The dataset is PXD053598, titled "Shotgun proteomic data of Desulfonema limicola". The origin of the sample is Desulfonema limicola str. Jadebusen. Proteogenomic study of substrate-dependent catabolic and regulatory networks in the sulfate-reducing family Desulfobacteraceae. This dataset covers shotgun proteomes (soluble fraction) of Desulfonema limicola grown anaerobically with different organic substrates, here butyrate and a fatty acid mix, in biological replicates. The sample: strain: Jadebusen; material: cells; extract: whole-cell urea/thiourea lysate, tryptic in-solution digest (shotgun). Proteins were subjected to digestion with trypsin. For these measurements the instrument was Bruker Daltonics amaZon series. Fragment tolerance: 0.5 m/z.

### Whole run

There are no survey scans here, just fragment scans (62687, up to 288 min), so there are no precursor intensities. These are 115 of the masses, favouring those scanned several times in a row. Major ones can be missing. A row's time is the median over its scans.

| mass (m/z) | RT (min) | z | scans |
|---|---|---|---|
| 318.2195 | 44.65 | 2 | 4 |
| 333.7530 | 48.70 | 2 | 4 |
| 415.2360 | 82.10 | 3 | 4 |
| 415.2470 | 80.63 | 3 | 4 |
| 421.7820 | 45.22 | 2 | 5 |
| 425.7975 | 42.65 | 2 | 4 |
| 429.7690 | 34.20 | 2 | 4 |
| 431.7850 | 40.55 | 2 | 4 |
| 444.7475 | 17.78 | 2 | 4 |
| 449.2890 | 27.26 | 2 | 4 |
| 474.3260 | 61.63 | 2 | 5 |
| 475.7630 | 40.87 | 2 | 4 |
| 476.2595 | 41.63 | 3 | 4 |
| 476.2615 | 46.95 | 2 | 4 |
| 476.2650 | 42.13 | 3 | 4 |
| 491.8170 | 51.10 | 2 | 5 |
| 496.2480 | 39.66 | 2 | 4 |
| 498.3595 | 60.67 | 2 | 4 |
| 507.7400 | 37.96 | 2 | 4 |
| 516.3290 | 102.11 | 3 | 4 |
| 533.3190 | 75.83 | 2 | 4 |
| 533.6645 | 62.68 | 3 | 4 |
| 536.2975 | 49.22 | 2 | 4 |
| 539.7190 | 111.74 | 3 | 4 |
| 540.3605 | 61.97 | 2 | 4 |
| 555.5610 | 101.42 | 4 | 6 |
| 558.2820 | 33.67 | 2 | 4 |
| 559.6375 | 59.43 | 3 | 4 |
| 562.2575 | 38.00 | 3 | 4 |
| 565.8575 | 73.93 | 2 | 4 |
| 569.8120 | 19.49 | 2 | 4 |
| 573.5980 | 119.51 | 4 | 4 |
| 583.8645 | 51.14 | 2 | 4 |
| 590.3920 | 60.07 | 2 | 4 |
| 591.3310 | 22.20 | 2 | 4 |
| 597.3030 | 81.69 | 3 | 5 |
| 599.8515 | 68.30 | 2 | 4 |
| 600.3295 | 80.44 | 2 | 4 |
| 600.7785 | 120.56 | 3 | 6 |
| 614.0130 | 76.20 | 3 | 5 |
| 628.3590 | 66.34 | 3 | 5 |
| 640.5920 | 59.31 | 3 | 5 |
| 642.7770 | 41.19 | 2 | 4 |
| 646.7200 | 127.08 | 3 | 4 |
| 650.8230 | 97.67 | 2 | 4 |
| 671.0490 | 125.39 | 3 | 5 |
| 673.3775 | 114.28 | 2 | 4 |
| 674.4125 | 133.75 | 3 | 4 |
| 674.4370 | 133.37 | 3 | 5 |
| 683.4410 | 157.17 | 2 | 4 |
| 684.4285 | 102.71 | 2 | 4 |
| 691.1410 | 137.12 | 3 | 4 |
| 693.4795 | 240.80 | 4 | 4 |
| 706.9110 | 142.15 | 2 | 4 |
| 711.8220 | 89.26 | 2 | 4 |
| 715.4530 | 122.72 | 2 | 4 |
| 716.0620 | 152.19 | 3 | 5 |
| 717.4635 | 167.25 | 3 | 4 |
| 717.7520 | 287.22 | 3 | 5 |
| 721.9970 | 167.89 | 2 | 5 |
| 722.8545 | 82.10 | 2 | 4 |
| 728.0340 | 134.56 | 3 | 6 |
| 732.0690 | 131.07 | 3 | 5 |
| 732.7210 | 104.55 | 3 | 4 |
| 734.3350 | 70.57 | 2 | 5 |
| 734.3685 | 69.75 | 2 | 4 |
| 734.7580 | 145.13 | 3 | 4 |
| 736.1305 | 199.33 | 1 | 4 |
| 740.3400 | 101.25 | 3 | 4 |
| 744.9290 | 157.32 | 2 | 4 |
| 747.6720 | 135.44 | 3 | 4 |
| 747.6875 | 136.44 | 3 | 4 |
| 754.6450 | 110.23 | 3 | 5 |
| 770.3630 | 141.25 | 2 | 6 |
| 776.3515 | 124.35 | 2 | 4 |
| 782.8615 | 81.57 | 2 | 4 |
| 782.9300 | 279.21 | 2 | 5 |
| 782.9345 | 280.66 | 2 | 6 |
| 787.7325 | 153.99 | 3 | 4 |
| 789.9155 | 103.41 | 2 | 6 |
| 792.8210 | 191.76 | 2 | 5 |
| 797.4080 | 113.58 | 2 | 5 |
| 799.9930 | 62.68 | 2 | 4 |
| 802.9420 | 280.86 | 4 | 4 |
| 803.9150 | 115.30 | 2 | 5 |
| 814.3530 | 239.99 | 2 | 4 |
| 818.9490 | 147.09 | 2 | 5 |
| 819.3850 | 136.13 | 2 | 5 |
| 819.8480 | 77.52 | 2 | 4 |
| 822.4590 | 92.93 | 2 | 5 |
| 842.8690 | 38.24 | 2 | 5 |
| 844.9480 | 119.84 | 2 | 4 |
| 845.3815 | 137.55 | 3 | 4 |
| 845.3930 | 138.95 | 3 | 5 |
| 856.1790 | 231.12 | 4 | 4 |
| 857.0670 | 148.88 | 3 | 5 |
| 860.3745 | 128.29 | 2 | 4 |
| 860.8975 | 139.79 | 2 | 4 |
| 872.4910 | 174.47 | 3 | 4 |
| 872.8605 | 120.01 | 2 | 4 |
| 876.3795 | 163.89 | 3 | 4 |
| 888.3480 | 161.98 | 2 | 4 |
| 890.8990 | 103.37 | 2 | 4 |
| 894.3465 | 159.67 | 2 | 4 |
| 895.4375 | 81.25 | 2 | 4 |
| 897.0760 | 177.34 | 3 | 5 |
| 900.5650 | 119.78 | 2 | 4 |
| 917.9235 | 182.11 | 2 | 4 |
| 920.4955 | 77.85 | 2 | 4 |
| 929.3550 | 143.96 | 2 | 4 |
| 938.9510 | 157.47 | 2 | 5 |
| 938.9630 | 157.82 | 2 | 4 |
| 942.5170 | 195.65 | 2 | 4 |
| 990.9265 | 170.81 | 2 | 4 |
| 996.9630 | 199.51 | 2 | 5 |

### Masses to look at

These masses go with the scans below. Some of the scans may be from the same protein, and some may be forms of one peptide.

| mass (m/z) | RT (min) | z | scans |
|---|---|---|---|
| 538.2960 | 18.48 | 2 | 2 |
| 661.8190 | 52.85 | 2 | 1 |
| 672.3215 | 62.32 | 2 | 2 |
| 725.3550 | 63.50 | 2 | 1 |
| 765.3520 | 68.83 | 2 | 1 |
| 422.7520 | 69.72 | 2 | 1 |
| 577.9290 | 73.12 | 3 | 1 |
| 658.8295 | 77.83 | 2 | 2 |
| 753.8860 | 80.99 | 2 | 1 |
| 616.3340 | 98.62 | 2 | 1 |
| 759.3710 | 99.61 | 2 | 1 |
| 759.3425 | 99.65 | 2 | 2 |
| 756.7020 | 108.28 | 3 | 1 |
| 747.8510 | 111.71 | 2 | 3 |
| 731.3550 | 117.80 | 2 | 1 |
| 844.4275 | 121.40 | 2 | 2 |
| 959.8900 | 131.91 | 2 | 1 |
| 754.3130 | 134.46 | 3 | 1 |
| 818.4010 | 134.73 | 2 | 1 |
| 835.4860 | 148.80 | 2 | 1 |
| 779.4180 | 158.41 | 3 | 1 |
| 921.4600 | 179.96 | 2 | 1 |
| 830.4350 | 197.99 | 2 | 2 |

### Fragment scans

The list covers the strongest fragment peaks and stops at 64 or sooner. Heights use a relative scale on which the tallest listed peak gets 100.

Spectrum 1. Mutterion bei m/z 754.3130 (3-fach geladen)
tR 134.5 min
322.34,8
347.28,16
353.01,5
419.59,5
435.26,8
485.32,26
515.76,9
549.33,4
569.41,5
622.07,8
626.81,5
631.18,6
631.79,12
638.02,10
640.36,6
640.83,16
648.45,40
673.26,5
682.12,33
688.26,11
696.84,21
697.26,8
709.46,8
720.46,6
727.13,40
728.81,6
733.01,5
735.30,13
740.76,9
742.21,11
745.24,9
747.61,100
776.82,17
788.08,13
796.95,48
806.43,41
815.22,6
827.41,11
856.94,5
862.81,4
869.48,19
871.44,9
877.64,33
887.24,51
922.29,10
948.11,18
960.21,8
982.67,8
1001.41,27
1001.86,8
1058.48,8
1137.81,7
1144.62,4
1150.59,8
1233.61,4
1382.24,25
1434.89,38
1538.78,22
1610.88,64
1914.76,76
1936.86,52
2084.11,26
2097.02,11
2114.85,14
Peak assignments:
347.28,y3 +SLK
549.33,y5 +MA
709.46,y6 +C[+57.0215]
982.67,y8 +IC[+57.0215]
673.26,y16(3+)
640.36,b10(2+)
776.82,b12(2+) +IC[+57.0215]
856.94,b13(2+) +C[+57.0215]
922.29,b14(2+) +M
1914.76,b15 +A
1001.86,b16(2+) +S
2114.85,b17 +L
631.18,b10-H2O(2+)
435.26,b7(2+) or y7(2+)
696.84,y11(2+) or b11(2+)
869.48,y7 or b7
Possible peptides:
- DENHLPYC[+57.0215]SYIC[+57.0215]C[+57.0215]MASLK 0.99

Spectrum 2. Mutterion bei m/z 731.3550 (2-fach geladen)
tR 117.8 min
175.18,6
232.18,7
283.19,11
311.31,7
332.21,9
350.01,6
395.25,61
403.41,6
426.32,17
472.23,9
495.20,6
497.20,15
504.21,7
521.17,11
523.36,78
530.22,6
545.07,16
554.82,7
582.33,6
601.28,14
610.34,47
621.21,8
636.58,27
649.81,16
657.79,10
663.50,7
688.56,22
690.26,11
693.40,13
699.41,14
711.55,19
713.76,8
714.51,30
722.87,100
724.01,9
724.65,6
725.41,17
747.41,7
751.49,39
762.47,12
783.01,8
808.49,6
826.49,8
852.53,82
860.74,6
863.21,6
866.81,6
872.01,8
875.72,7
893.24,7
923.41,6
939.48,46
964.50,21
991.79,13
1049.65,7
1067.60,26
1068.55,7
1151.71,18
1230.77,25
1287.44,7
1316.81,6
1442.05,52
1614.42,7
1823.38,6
Peak assignments:
175.18,y1 +R
232.18,y2 +G
395.25,y3 +Y
523.36,y4 +Q
636.58,y5 +I
751.49,y6 +D
852.53,y7 +T
1151.71,y10 +DAL
657.79,y11(2+) +Y
311.31,b2 +FY
426.32,b3 +D
497.20,b4 +A
610.34,b5 +L
711.55,b6 +T
826.49,b7 +D
939.48,b8 +I
1067.60,b9 +Q
1230.77,b10 +Y
1287.44,b11 +G
693.40,b6-H2O
808.49,b7-H2O
1049.65,b9-H2O
283.19,a2
582.33,a5
1068.55,b9+i
Possible peptides:
- FYDALTDIQYGR 0.99

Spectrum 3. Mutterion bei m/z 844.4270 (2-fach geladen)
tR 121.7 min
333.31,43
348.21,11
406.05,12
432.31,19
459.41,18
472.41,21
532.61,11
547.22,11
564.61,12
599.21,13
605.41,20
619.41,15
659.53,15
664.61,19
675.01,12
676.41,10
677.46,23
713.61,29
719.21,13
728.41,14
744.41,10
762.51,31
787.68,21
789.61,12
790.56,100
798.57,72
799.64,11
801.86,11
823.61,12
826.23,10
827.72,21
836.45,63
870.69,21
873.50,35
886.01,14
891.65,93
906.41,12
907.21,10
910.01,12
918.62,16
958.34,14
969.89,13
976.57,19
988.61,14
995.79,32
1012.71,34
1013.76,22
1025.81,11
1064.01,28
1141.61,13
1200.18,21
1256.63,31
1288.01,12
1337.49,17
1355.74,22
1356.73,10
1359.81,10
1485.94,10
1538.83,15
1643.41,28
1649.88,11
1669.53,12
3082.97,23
Peak assignments:
333.31,y2 +WK
432.31,y3 +V
713.61,y6 +PAL
827.72,y7 +N
1141.61,y10 +QDA
1359.81,y12 +AF
744.41,y13(2+) +Q
547.22,b5
790.56,b7 +QD
1256.63,b12
1355.74,b13 +V
762.51,a7
1356.73,b13+i
Possible peptides:
- ISQAFQDANPALVWK 0.99

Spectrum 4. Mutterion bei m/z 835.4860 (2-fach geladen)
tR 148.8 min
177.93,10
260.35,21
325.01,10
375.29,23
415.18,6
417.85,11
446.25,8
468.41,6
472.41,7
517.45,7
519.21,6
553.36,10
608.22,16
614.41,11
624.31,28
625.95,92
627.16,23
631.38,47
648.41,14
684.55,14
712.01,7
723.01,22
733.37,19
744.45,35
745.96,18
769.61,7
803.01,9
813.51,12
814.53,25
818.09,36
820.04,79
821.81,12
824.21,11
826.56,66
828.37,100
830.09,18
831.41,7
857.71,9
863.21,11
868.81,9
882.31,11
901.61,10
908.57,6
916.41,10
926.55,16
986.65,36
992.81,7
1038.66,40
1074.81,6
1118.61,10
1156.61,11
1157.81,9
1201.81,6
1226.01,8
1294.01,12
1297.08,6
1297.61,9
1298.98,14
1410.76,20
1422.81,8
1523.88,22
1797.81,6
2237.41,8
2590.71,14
Peak assignments:
260.35,y2 +LK
375.29,y3 +D
446.25,y4 +A
517.45,y5 +A
631.38,y6 +N
744.45,y7 +I
857.71,y8 +L
986.65,y9 +E
1156.61,y11 +GL
684.55,b7
813.51,b8 +E
926.55,b9 +L
1410.76,b14
1523.88,b15 +L
614.41,y6-NH3
553.36,b6-H2O
908.57,b9-H2O
826.56,precursor-H2O(2+)
1157.81,y11+i
Possible peptides:
- ILAESGLELINAADLK 0.99

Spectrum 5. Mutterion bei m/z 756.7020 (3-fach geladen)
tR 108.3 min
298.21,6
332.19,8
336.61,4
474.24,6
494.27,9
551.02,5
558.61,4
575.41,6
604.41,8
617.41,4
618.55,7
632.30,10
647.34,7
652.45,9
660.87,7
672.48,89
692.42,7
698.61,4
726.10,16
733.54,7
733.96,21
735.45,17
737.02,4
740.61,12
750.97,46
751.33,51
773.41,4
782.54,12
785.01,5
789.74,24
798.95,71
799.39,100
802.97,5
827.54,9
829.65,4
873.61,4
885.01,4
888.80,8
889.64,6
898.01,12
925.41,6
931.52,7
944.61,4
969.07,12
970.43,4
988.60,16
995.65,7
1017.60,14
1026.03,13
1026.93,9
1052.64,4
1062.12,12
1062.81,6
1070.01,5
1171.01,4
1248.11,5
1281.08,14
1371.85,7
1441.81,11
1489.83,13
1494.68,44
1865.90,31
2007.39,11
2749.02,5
Peak assignments:
332.19,y3 +NAK
474.24,y5 +AA
575.41,y6 +T
672.48,y7 +P
931.52,y9 +MQ
988.60,y10 +G
995.65,b9
799.39,b15(2+)
898.01,b17(2+) +PT
1865.90,b18 +A
969.07,b19(2+) +A
1026.03,b20(2+) +N
782.54,y8-H2O
970.43,y10-H2O
726.10,b14-H2O(2+)
1052.64,b21-H2O(2+)
632.30,b12-H2O(2+) or b12-NH3(2+)
750.97,precursor-H2O(3+)
Possible peptides:
- IHQTADMVVLATGMQPTAANAK 0.90

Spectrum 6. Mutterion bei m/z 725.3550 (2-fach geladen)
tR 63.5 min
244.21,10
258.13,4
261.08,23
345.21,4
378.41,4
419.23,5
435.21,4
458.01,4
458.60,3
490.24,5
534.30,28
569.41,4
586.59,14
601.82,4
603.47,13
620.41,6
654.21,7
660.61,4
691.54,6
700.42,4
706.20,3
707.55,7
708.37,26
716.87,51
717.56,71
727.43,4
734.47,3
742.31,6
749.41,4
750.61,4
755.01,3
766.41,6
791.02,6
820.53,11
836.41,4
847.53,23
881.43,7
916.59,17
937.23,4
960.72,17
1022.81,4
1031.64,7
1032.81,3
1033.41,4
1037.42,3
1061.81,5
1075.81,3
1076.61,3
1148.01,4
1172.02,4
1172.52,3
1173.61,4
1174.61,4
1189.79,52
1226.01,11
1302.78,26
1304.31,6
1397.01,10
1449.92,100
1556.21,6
Peak assignments:
261.08,y2 +NK
490.24,y4 +ND
603.47,y5 +L
916.59,y8 +TVI
1031.64,y9 +D
1302.78,y11 +RD
419.23,b3 +FRD
534.30,b4 +D
734.47,b6 +TV
847.53,b7 +I
960.72,b8 +L
1189.79,b10 +ND
244.21,y2-NH3
586.59,b10-H2O(2+)
1032.81,y9+i
Possible peptides:
- FRDDTVILNDNK 0.99

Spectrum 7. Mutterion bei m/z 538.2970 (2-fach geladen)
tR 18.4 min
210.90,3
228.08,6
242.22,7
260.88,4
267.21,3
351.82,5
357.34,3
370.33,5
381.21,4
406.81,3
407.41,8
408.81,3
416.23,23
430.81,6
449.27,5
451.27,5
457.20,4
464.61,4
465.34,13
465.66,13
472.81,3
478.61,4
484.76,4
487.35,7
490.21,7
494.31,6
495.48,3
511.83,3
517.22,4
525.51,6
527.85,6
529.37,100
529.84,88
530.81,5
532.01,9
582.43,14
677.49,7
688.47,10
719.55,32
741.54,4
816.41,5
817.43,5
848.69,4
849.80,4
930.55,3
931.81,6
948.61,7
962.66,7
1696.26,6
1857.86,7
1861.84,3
Peak assignments:
525.51,y4
582.43,y5 +G
719.55,y6 +H
848.69,y7 +E
962.66,y8 +N
357.34,b3 +LNE
494.31,b4 +H
688.47,b6 +GH
816.41,b7 +Q
408.81,b7(2+)
465.66,b8(2+) +I
242.22,y2-H2O
370.33,y3-H2O
529.37,precursor-H2O(2+)
Possible peptides:
- LNEHGHQIK 0.99

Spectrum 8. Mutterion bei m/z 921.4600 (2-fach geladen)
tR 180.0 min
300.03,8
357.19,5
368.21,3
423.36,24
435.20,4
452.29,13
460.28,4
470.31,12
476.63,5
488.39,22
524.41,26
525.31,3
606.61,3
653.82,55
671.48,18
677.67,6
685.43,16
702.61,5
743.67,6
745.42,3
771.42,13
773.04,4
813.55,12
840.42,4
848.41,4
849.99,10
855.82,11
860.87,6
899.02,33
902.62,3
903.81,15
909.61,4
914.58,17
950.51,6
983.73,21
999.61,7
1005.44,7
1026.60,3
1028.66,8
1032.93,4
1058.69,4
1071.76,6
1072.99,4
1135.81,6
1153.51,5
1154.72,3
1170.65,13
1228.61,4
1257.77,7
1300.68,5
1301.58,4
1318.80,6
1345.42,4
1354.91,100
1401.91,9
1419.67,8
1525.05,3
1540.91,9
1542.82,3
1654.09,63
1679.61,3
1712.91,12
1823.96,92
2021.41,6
Peak assignments:
423.36,y3 +YLK
524.41,y4 +T
671.48,y5 +F
1071.76,y9
1257.77,y10 +W
1354.91,y11 +P
1540.91,y13 +GE
1654.09,y14 +I
488.39,b5
771.42,b7 +PW
1058.69,b10 +SEA
1318.80,b12 +LF
1419.67,b13 +T
470.31,b5-H2O
840.42,b8-H2O
1300.68,b12-H2O
1401.91,b13-H2O
460.28,a5
525.31,y4+i
1301.58,b12-H2O+i
Possible peptides:
- STIGEPWSEALFTYLK 0.99

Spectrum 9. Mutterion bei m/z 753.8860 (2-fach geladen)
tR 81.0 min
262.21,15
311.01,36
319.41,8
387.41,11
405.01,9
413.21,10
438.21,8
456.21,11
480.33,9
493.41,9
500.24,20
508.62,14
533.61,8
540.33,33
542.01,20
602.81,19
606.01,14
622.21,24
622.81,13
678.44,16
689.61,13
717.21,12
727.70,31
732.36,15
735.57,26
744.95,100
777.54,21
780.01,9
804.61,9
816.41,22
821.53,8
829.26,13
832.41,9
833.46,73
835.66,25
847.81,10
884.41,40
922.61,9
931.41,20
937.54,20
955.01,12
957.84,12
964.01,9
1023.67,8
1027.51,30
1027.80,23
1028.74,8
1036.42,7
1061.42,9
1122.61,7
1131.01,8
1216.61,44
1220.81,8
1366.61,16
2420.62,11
Peak assignments:
262.21,y2 +SR
319.41,y3 +G
678.44,y6 +QC[+57.0215]A
777.54,y7 +V
1023.67,y9 +VF
1122.61,y10 +V
957.84,b9
456.21,a5
744.95,precursor-H2O(2+)
Possible peptides:
- APESVVFVQC[+57.0215]AGSR 0.65
- another sequence or form 0.35

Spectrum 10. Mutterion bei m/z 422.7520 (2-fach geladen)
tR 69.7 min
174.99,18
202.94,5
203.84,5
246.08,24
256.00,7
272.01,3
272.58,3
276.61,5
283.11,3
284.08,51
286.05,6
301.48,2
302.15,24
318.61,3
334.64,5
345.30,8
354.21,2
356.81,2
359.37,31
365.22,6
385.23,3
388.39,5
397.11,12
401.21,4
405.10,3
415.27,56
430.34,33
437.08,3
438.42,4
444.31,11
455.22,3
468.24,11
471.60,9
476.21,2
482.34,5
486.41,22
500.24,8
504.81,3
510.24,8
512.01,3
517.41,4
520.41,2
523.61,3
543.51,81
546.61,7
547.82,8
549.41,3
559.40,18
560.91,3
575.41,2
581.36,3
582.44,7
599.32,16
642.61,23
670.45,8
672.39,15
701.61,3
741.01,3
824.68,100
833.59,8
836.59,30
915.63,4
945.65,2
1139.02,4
Peak assignments:
246.08,y2 +AR
359.37,y3 +L
430.34,y4 +A
543.51,y5 +I
642.61,y6 +V
302.15,b3 +DSV
415.27,b4 +I
486.41,b5 +A
599.32,b6 +L
670.45,b7 +A
284.08,b3-H2O
397.11,b4-H2O
468.24,b5-H2O
581.36,b6-H2O
174.99,y1 or a2
Possible peptides:
- DSVIALAR 0.99

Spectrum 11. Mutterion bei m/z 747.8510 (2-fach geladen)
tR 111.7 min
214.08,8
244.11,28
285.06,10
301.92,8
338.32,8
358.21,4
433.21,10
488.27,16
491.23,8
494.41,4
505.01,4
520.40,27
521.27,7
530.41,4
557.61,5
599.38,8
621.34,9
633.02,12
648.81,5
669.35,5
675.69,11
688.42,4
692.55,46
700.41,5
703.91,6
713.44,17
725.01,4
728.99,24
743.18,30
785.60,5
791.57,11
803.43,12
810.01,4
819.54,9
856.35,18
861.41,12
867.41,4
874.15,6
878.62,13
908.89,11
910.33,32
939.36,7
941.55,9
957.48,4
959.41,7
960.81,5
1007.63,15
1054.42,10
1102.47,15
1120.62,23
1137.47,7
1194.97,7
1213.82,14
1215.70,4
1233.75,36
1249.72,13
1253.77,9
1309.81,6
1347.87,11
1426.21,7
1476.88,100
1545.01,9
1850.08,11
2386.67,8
Peak assignments:
244.11,y2 +PK
520.40,y4 +YI
621.34,y5 +T
692.55,y6 +A
791.57,y7 +V
878.62,y8 +S
1007.63,y9 +E
488.27,b4
803.43,b7 +ESV
599.38,b5-H2O
856.35,b8-H2O
957.48,b9-H2O
1120.62,b10-H2O
1233.75,b11-H2O
521.27,y4+i
Possible peptides:
- WDGEESVATYIPK 0.99

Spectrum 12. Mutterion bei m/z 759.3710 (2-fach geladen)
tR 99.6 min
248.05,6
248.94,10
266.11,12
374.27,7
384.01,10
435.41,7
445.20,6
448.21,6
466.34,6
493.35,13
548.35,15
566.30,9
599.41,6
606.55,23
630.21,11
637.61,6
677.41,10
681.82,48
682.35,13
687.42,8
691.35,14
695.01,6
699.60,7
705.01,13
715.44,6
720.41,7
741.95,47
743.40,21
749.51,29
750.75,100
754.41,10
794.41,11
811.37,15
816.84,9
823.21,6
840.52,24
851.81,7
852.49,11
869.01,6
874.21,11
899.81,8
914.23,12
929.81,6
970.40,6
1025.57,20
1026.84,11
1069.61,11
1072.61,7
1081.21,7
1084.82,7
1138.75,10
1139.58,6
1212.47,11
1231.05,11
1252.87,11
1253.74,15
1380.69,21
Peak assignments:
435.41,y3 +MER
566.30,y4 +M
811.37,y6 +NM
1025.57,y8 +IT
1138.75,y9 +I
1380.69,y11 +QN
266.11,b2 +HQ
493.35,b4 +NI
606.55,b5 +I
548.35,y4-H2O
794.41,y6-NH3
681.82,y11-H2O(2+)
750.75,precursor-H2O(2+)
1139.58,y9+i
Possible peptides:
- HQNIITNMMMER 0.99

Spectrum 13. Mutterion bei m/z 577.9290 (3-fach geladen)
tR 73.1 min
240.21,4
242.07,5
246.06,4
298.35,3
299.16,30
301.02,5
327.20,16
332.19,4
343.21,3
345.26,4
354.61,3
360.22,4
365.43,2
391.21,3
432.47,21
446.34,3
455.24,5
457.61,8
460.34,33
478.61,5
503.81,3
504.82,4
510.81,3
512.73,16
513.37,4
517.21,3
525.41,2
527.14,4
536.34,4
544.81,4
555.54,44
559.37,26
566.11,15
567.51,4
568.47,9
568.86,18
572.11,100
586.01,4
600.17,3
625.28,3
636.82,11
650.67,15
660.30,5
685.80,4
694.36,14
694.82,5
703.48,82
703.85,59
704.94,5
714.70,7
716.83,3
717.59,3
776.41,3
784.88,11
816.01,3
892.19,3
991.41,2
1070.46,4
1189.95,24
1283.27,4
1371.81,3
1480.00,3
Peak assignments:
345.26,y3 +GLR
432.47,y4 +S
298.35,y5(2+) +Y
1189.95,y10
660.30,y11(2+) +E
703.48,y12(2+) +S
784.88,y13(2+) +Y
327.20,b2 +YY
455.24,b7(2+)
512.73,b8(2+) +D
694.36,b11(2+) +LYS
525.41,b4-H2O
299.16,a2
650.67,b10(2+) or y11-H2O(2+)
572.11,precursor-H2O(3+)
Possible peptides:
- YYSENHDDLYSGLR 0.99

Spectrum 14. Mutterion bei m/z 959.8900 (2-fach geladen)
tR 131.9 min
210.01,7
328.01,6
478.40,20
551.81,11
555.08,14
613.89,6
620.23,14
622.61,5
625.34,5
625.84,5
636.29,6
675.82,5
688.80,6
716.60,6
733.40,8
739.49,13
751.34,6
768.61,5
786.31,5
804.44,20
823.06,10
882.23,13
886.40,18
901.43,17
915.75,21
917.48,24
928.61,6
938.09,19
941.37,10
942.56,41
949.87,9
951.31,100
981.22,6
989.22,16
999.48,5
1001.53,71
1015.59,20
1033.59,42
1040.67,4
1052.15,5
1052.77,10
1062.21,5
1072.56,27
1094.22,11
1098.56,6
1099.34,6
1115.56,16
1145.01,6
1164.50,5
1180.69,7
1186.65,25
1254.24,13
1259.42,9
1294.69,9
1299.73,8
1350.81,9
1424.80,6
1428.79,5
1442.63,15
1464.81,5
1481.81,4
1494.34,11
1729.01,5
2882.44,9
Peak assignments:
478.40,y4
625.34,y5 +F
739.49,y6 +N
886.40,y7 +F
1001.53,y8 +D
1115.56,y9 +N
1186.65,y10 +A
1299.73,y11 +I
1428.79,y12 +E
620.23,b5
733.40,b6 +I
804.44,b7 +A
1033.59,b9 +ND
1180.69,b10 +F
1294.69,b11 +N
1098.56,y9-NH3
915.75,y15-H2O(2+)
716.60,b6-NH3
786.31,b7-H2O
901.43,b8-NH3
1015.59,b9-H2O
1424.80,b12-NH3
1481.81,b13-NH3
951.31,precursor-H2O(2+)
Possible peptides:
- AC[+57.0215]QMEIANDFNFGMDR 0.99

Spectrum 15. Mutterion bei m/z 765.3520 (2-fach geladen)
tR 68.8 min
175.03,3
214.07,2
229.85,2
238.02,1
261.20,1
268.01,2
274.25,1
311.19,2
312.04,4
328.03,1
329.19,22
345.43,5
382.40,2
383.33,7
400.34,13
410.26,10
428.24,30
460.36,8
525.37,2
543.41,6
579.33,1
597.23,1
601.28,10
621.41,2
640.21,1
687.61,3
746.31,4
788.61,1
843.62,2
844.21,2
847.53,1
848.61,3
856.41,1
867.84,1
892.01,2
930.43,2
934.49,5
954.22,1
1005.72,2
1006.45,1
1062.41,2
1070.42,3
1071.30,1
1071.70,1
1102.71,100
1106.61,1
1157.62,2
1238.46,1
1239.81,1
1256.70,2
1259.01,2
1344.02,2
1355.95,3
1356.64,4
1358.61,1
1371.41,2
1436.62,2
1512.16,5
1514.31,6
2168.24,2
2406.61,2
Peak assignments:
175.03,y1 +R
274.25,y2 +V
345.43,y3 +A
460.36,y4 +D
687.61,y6 +NI
934.49,y8 +SC[+57.0215]
1102.71,y10 +PA
601.28,y11(2+) +V
329.19,b3 +VND
428.24,b4 +V
525.37,b5 +P
1070.42,b10
1256.70,b12 +DA
1355.95,b13 +V
312.04,b3-NH3
410.26,b4-H2O
400.34,a4
1071.30,b10+i
Possible peptides:
- VNDVPASC[+57.0215]NIDAVR 0.99

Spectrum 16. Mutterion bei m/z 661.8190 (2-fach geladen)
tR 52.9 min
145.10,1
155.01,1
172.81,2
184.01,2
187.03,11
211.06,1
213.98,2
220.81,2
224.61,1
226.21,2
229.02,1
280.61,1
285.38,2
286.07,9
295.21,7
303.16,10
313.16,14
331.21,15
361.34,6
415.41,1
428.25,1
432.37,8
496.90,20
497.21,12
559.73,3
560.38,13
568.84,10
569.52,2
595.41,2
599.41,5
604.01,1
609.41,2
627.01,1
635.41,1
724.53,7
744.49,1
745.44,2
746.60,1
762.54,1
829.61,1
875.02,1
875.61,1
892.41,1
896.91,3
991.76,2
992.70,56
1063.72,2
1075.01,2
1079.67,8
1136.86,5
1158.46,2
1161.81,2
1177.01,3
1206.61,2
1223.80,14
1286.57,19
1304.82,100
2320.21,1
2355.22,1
Peak assignments:
361.34,y3 +TIK
432.37,y4 +A
724.53,y6 +YE
992.70,y9 +PGN
496.90,y9(2+)
1079.67,y10 +S
1136.86,y11 +G
568.84,y11(2+)
1223.80,y12 +S
187.03,b2 +VS
331.21,b4 +GS
599.41,b7 +PGN
762.54,b8 +Y
559.73,y11-H2O(2+)
313.16,b4-H2O
744.49,b8-H2O
1158.46,b12-H2O
303.16,a4
Possible peptides:
- VSGSPGNYEATIK 0.99

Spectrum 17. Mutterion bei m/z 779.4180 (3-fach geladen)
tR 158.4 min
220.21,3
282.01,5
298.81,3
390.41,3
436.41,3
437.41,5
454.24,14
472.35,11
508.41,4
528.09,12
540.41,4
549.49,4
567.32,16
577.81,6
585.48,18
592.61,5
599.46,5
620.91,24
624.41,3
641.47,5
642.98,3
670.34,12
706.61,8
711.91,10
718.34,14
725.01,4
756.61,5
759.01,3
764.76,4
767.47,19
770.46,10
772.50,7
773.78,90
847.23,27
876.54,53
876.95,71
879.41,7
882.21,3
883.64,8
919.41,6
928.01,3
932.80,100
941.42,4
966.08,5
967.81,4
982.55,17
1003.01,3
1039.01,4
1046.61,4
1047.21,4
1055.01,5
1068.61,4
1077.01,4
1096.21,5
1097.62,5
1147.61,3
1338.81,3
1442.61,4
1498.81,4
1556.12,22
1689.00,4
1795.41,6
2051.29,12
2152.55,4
Peak assignments:
592.61,y9(2+)
620.91,y10(2+) +G
670.34,y11(2+) +V
876.54,y15(2+)
932.80,y16(2+) +L
982.55,y17(2+) +V
2051.29,y18 +S
1077.01,y19(2+) +T
472.35,b5
585.48,b6 +L
756.61,b8 +GN
1039.01,b19(2+)
599.46,y5-NH3
454.24,b5-H2O
567.32,b6-H2O
624.41,b7-H2O
759.01,b15-H2O(2+)
528.09,y8(2+) or y13(3+)
718.34,y19(3+) or y12-H2O(2+)
773.78,precursor-H2O(3+)
Possible peptides:
- ALTSVLGNQLVGEHDWIQDLK 0.99

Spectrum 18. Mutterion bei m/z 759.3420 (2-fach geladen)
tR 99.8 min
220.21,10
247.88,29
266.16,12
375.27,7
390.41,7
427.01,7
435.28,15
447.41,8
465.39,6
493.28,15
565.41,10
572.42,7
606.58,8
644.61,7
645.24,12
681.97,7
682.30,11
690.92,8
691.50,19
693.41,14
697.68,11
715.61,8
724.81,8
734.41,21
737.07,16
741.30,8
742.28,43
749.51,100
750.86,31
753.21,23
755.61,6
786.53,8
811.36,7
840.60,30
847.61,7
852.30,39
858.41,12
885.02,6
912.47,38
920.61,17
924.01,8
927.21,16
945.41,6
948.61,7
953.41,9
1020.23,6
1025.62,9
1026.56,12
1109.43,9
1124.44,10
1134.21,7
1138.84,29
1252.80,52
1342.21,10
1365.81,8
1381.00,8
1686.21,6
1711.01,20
Same precursor as scan 12 and at about the same time. The peaks in common include scan 12's b2, b4, b5, y3, y6, y8, y9 and y11.
Peak assignments:
435.28,y3 +MER
811.36,y6 +NMM
912.47,y7 +T
1025.62,y8 +I
1138.84,y9 +I
1252.80,y10 +N
1381.00,y11 +Q
690.92,y11(2+)
266.16,b2 +HQ
493.28,b4 +NI
606.58,b5 +I
681.97,y11-H2O(2+)
465.39,a4
Possible peptides:
- HQNIITNMMMER 0.99

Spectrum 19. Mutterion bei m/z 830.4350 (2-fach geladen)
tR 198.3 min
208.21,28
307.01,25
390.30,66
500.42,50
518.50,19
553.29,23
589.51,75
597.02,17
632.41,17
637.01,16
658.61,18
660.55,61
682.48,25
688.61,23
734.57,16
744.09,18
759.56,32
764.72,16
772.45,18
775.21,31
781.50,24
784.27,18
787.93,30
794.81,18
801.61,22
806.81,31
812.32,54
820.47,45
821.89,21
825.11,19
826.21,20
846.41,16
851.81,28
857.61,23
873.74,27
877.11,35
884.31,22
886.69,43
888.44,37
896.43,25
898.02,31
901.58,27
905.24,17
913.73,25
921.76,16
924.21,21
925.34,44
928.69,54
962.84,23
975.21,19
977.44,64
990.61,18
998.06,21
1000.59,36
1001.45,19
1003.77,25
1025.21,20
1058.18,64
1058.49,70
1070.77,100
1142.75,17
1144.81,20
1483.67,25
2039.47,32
Peak assignments:
390.30,y3 +WGK
518.50,y4 +Q
589.51,y5 +A
660.55,y6 +A
759.56,y7 +V
1003.77,y9 +ML
901.58,b8
1000.59,b9 +V
1142.75,b11 +AA
500.42,y4-H2O
1001.45,b9+i
Possible peptides:
- IDVTDIMLVAAQWGK 0.99

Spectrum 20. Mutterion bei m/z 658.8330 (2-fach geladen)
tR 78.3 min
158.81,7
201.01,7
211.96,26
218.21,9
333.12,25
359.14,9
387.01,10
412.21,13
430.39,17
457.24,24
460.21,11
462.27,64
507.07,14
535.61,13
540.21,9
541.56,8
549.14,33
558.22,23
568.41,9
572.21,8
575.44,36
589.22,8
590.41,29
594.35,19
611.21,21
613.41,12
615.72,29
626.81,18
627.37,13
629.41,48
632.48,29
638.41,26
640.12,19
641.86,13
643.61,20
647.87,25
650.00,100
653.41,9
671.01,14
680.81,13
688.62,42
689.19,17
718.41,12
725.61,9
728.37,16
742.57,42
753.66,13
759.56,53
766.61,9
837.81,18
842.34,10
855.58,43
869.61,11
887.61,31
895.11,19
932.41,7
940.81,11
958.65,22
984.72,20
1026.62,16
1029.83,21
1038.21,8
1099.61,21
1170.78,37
Peak assignments:
218.21,y2 +AK
333.12,y3 +D
462.27,y4 +E
575.44,y5 +I
688.62,y6 +L
759.56,y7 +A
887.61,y8 +Q
958.65,y9 +A
1029.83,y10 +A
615.72,y12(2+) +AE
359.14,b4
430.39,b5 +A
558.22,b6 +Q
629.41,b7 +A
742.57,b8 +L
855.58,b9 +I
984.72,b10 +E
1099.61,b11 +D
1170.78,b12 +A
201.01,y2-NH3
869.61,y8-H2O
412.21,b5-H2O
540.21,b6-H2O
541.56,b6-NH3
650.00,precursor-H2O(2+)
Possible peptides:
- SAEAAQALIEDAK 0.99

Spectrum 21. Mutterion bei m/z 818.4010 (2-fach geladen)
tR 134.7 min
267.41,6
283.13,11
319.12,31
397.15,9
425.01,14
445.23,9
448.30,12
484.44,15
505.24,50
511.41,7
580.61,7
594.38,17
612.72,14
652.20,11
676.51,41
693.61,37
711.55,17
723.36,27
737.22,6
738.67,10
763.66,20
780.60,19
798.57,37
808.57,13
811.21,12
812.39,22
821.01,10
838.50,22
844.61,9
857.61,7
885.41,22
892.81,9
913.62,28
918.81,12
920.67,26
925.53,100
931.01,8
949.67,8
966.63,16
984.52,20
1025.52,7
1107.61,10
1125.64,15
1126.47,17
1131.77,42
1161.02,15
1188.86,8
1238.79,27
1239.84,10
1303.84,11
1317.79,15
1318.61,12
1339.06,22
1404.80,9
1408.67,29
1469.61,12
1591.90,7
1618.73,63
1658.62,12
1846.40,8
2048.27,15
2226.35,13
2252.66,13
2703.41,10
Peak assignments:
319.12,y3 +SGR
448.30,y4 +E
505.24,y5 +G
652.20,y6 +F
723.36,y7 +A
838.50,y8 +D
925.53,y9 +S
1125.64,y11 +TV
1238.79,y12 +L
676.51,y13(2+) +I
1408.67,y14 +G
511.41,b5
612.72,b6 +T
711.55,b7 +V
798.57,b8 +S
913.62,b9 +D
984.52,b10 +A
1131.77,b11 +F
1188.86,b12 +G
1317.79,b13 +E
1404.80,b14 +S
1107.61,y11-H2O
267.41,b3-H2O
594.38,b6-H2O
693.61,b7-H2O
780.60,b8-H2O
966.63,b10-H2O
1239.84,y12+i
1318.61,b13+i
Possible peptides:
- NIGILTVSDAFGESGR 0.99

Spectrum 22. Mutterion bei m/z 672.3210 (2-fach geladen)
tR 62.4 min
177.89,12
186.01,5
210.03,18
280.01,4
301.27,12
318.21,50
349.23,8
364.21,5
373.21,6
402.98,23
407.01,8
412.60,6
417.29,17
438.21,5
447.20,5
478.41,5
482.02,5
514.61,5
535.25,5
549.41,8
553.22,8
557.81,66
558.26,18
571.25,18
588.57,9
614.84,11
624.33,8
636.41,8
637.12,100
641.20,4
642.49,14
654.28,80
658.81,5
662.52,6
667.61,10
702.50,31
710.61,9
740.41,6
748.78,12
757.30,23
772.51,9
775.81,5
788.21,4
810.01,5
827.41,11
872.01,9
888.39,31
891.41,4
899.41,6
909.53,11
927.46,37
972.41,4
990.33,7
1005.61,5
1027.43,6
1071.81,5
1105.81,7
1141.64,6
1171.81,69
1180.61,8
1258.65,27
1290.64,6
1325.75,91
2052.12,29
Peak assignments:
318.21,y3 +NGK
417.29,y4 +V
702.50,y7 +DGL
888.39,y9 +DA
557.81,y11(2+) +PE
1171.81,y12 +G
614.84,y13(2+) +G
571.25,b6
757.30,b8 +AD
927.46,b10 +GL
301.27,y3-NH3
438.21,b5-H2O
553.22,b6-H2O
624.33,b7-H2O
909.53,b10-H2O
1180.61,b13-NH3
899.41,a10
Possible peptides:
- DGGPEDADGLVNGK 0.99

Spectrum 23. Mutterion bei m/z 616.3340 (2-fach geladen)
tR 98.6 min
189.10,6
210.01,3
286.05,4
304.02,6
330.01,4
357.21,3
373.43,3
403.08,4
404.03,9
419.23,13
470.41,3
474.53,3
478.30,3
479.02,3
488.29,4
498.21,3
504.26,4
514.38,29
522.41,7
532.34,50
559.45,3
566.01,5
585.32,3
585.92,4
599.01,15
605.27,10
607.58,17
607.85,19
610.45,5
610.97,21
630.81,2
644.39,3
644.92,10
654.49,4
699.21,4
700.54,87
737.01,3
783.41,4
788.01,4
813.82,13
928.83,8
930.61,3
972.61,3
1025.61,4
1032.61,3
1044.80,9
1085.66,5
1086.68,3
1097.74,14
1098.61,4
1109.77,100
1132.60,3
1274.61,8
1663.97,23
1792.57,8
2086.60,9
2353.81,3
Peak assignments:
373.43,y3 +LLK
474.53,y4 +T
700.54,y6 +PE
813.82,y7 +L
928.83,y8 +D
522.41,y9(2+) +D
566.01,y10(2+) +S
189.10,b2 +TS
304.02,b3 +D
419.23,b4 +D
532.34,b5 +L
972.61,b9
1085.66,b10 +L
585.32,y5-H2O
1025.61,y9-H2O
286.05,b3-H2O
514.38,b5-H2O
504.26,a5
607.58,precursor-H2O(2+)
1086.68,b10+i
Possible peptides:
- TSDDLPETLLK 0.99

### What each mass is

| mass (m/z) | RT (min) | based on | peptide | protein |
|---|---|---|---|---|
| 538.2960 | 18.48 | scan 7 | LNEHGHQIK | Thioesterase superfamily protein (A0A975BCV5) |
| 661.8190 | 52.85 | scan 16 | VSGSPGNYEATIK | qmoA |
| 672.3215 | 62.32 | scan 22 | DGGPEDADGLVNGK | Terpenoid cyclase domain-containing protein (A0A975GID3) |
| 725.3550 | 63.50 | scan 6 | FRDDTVILNDNK | ilvE2 |
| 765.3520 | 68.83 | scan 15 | VNDVPASC[+57.0215]NIDAVR | Terpenoid cyclase domain-containing protein (A0A975GID3) |
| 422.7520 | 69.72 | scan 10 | DSVIALAR | ilvE2 |
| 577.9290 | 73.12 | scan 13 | YYSENHDDLYSGLR | Terpenoid cyclase domain-containing protein (A0A975GID3) |
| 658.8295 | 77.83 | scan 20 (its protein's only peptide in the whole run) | SAEAAQALIEDAK | panB (rests on one peptide) |
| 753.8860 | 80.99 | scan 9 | APESVVFVQC[+57.0215]AGSR (uncertain) | qmoA, if the peptide is right |
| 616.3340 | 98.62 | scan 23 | TSDDLPETLLK | Uncharacterized protein (A0A975GGF0) |
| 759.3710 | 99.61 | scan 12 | HQNIITNMMMER | qmoA |
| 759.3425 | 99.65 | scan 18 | HQNIITNMMMER | qmoA |
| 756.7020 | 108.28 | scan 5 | IHQTADMVVLATGMQPTAANAK | qmoA |
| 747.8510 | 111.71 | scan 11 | WDGEESVATYIPK | Thioesterase superfamily protein (A0A975BCV5) |
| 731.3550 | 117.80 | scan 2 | FYDALTDIQYGR | ilvE2 |
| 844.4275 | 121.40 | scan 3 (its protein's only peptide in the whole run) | ISQAFQDANPALVWK | ZU5 domain-containing protein (A0A975B9S7) (rests on one peptide) |
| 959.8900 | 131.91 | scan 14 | AC[+57.0215]QMEIANDFNFGMDR | qmoA |
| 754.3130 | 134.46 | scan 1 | DENHLPYC[+57.0215]SYIC[+57.0215]C[+57.0215]MASLK | qmoA |
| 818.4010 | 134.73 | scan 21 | NIGILTVSDAFGESGR | Leucine-binding domain-containing protein (A0A975GGK8) |
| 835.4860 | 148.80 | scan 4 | ILAESGLELINAADLK | sucC |
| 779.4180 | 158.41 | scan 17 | ALTSVLGNQLVGEHDWIQDLK | Terpenoid cyclase domain-containing protein (A0A975GID3) |
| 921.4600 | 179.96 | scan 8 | STIGEPWSEALFTYLK | Terpenoid cyclase domain-containing protein (A0A975GID3) |
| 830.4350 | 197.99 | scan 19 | IDVTDIMLVAAQWGK | Terpenoid cyclase domain-containing protein (A0A975GID3) |

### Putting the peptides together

- Scans 1, 5, 12, 14, 16 and 18: 5 peptides of Quinone interacting membrane bound oxidoreductase, subunit A (qmoA, A0A975GFN5). These scans cover residues 90-102, 121-136, 214-225, 259-276 and 349-370 of its 425 residues. Scan 9 may belong here too.
- Scans 2, 6 and 10: 3 peptides of Branched-chain-amino-acid aminotransferase (ilvE2, A0A975GKB3). These scans cover residues 261-268, 313-324 and 332-343 of its 354 residues.
- Scans 7 and 11: 2 peptides of Thioesterase superfamily protein (dnl_52400, A0A975BCV5). These scans cover residues 23-31 and 34-46 of its 157 residues.
- Scans 8, 13, 15, 17, 19 and 22: 6 peptides of Terpenoid cyclase domain-containing protein (dnl_46020, A0A975GID3). These scans cover residues 41-54, 295-308, 774-789, 893-913, 1093-1106 and 1168-1182 of its 1185 residues.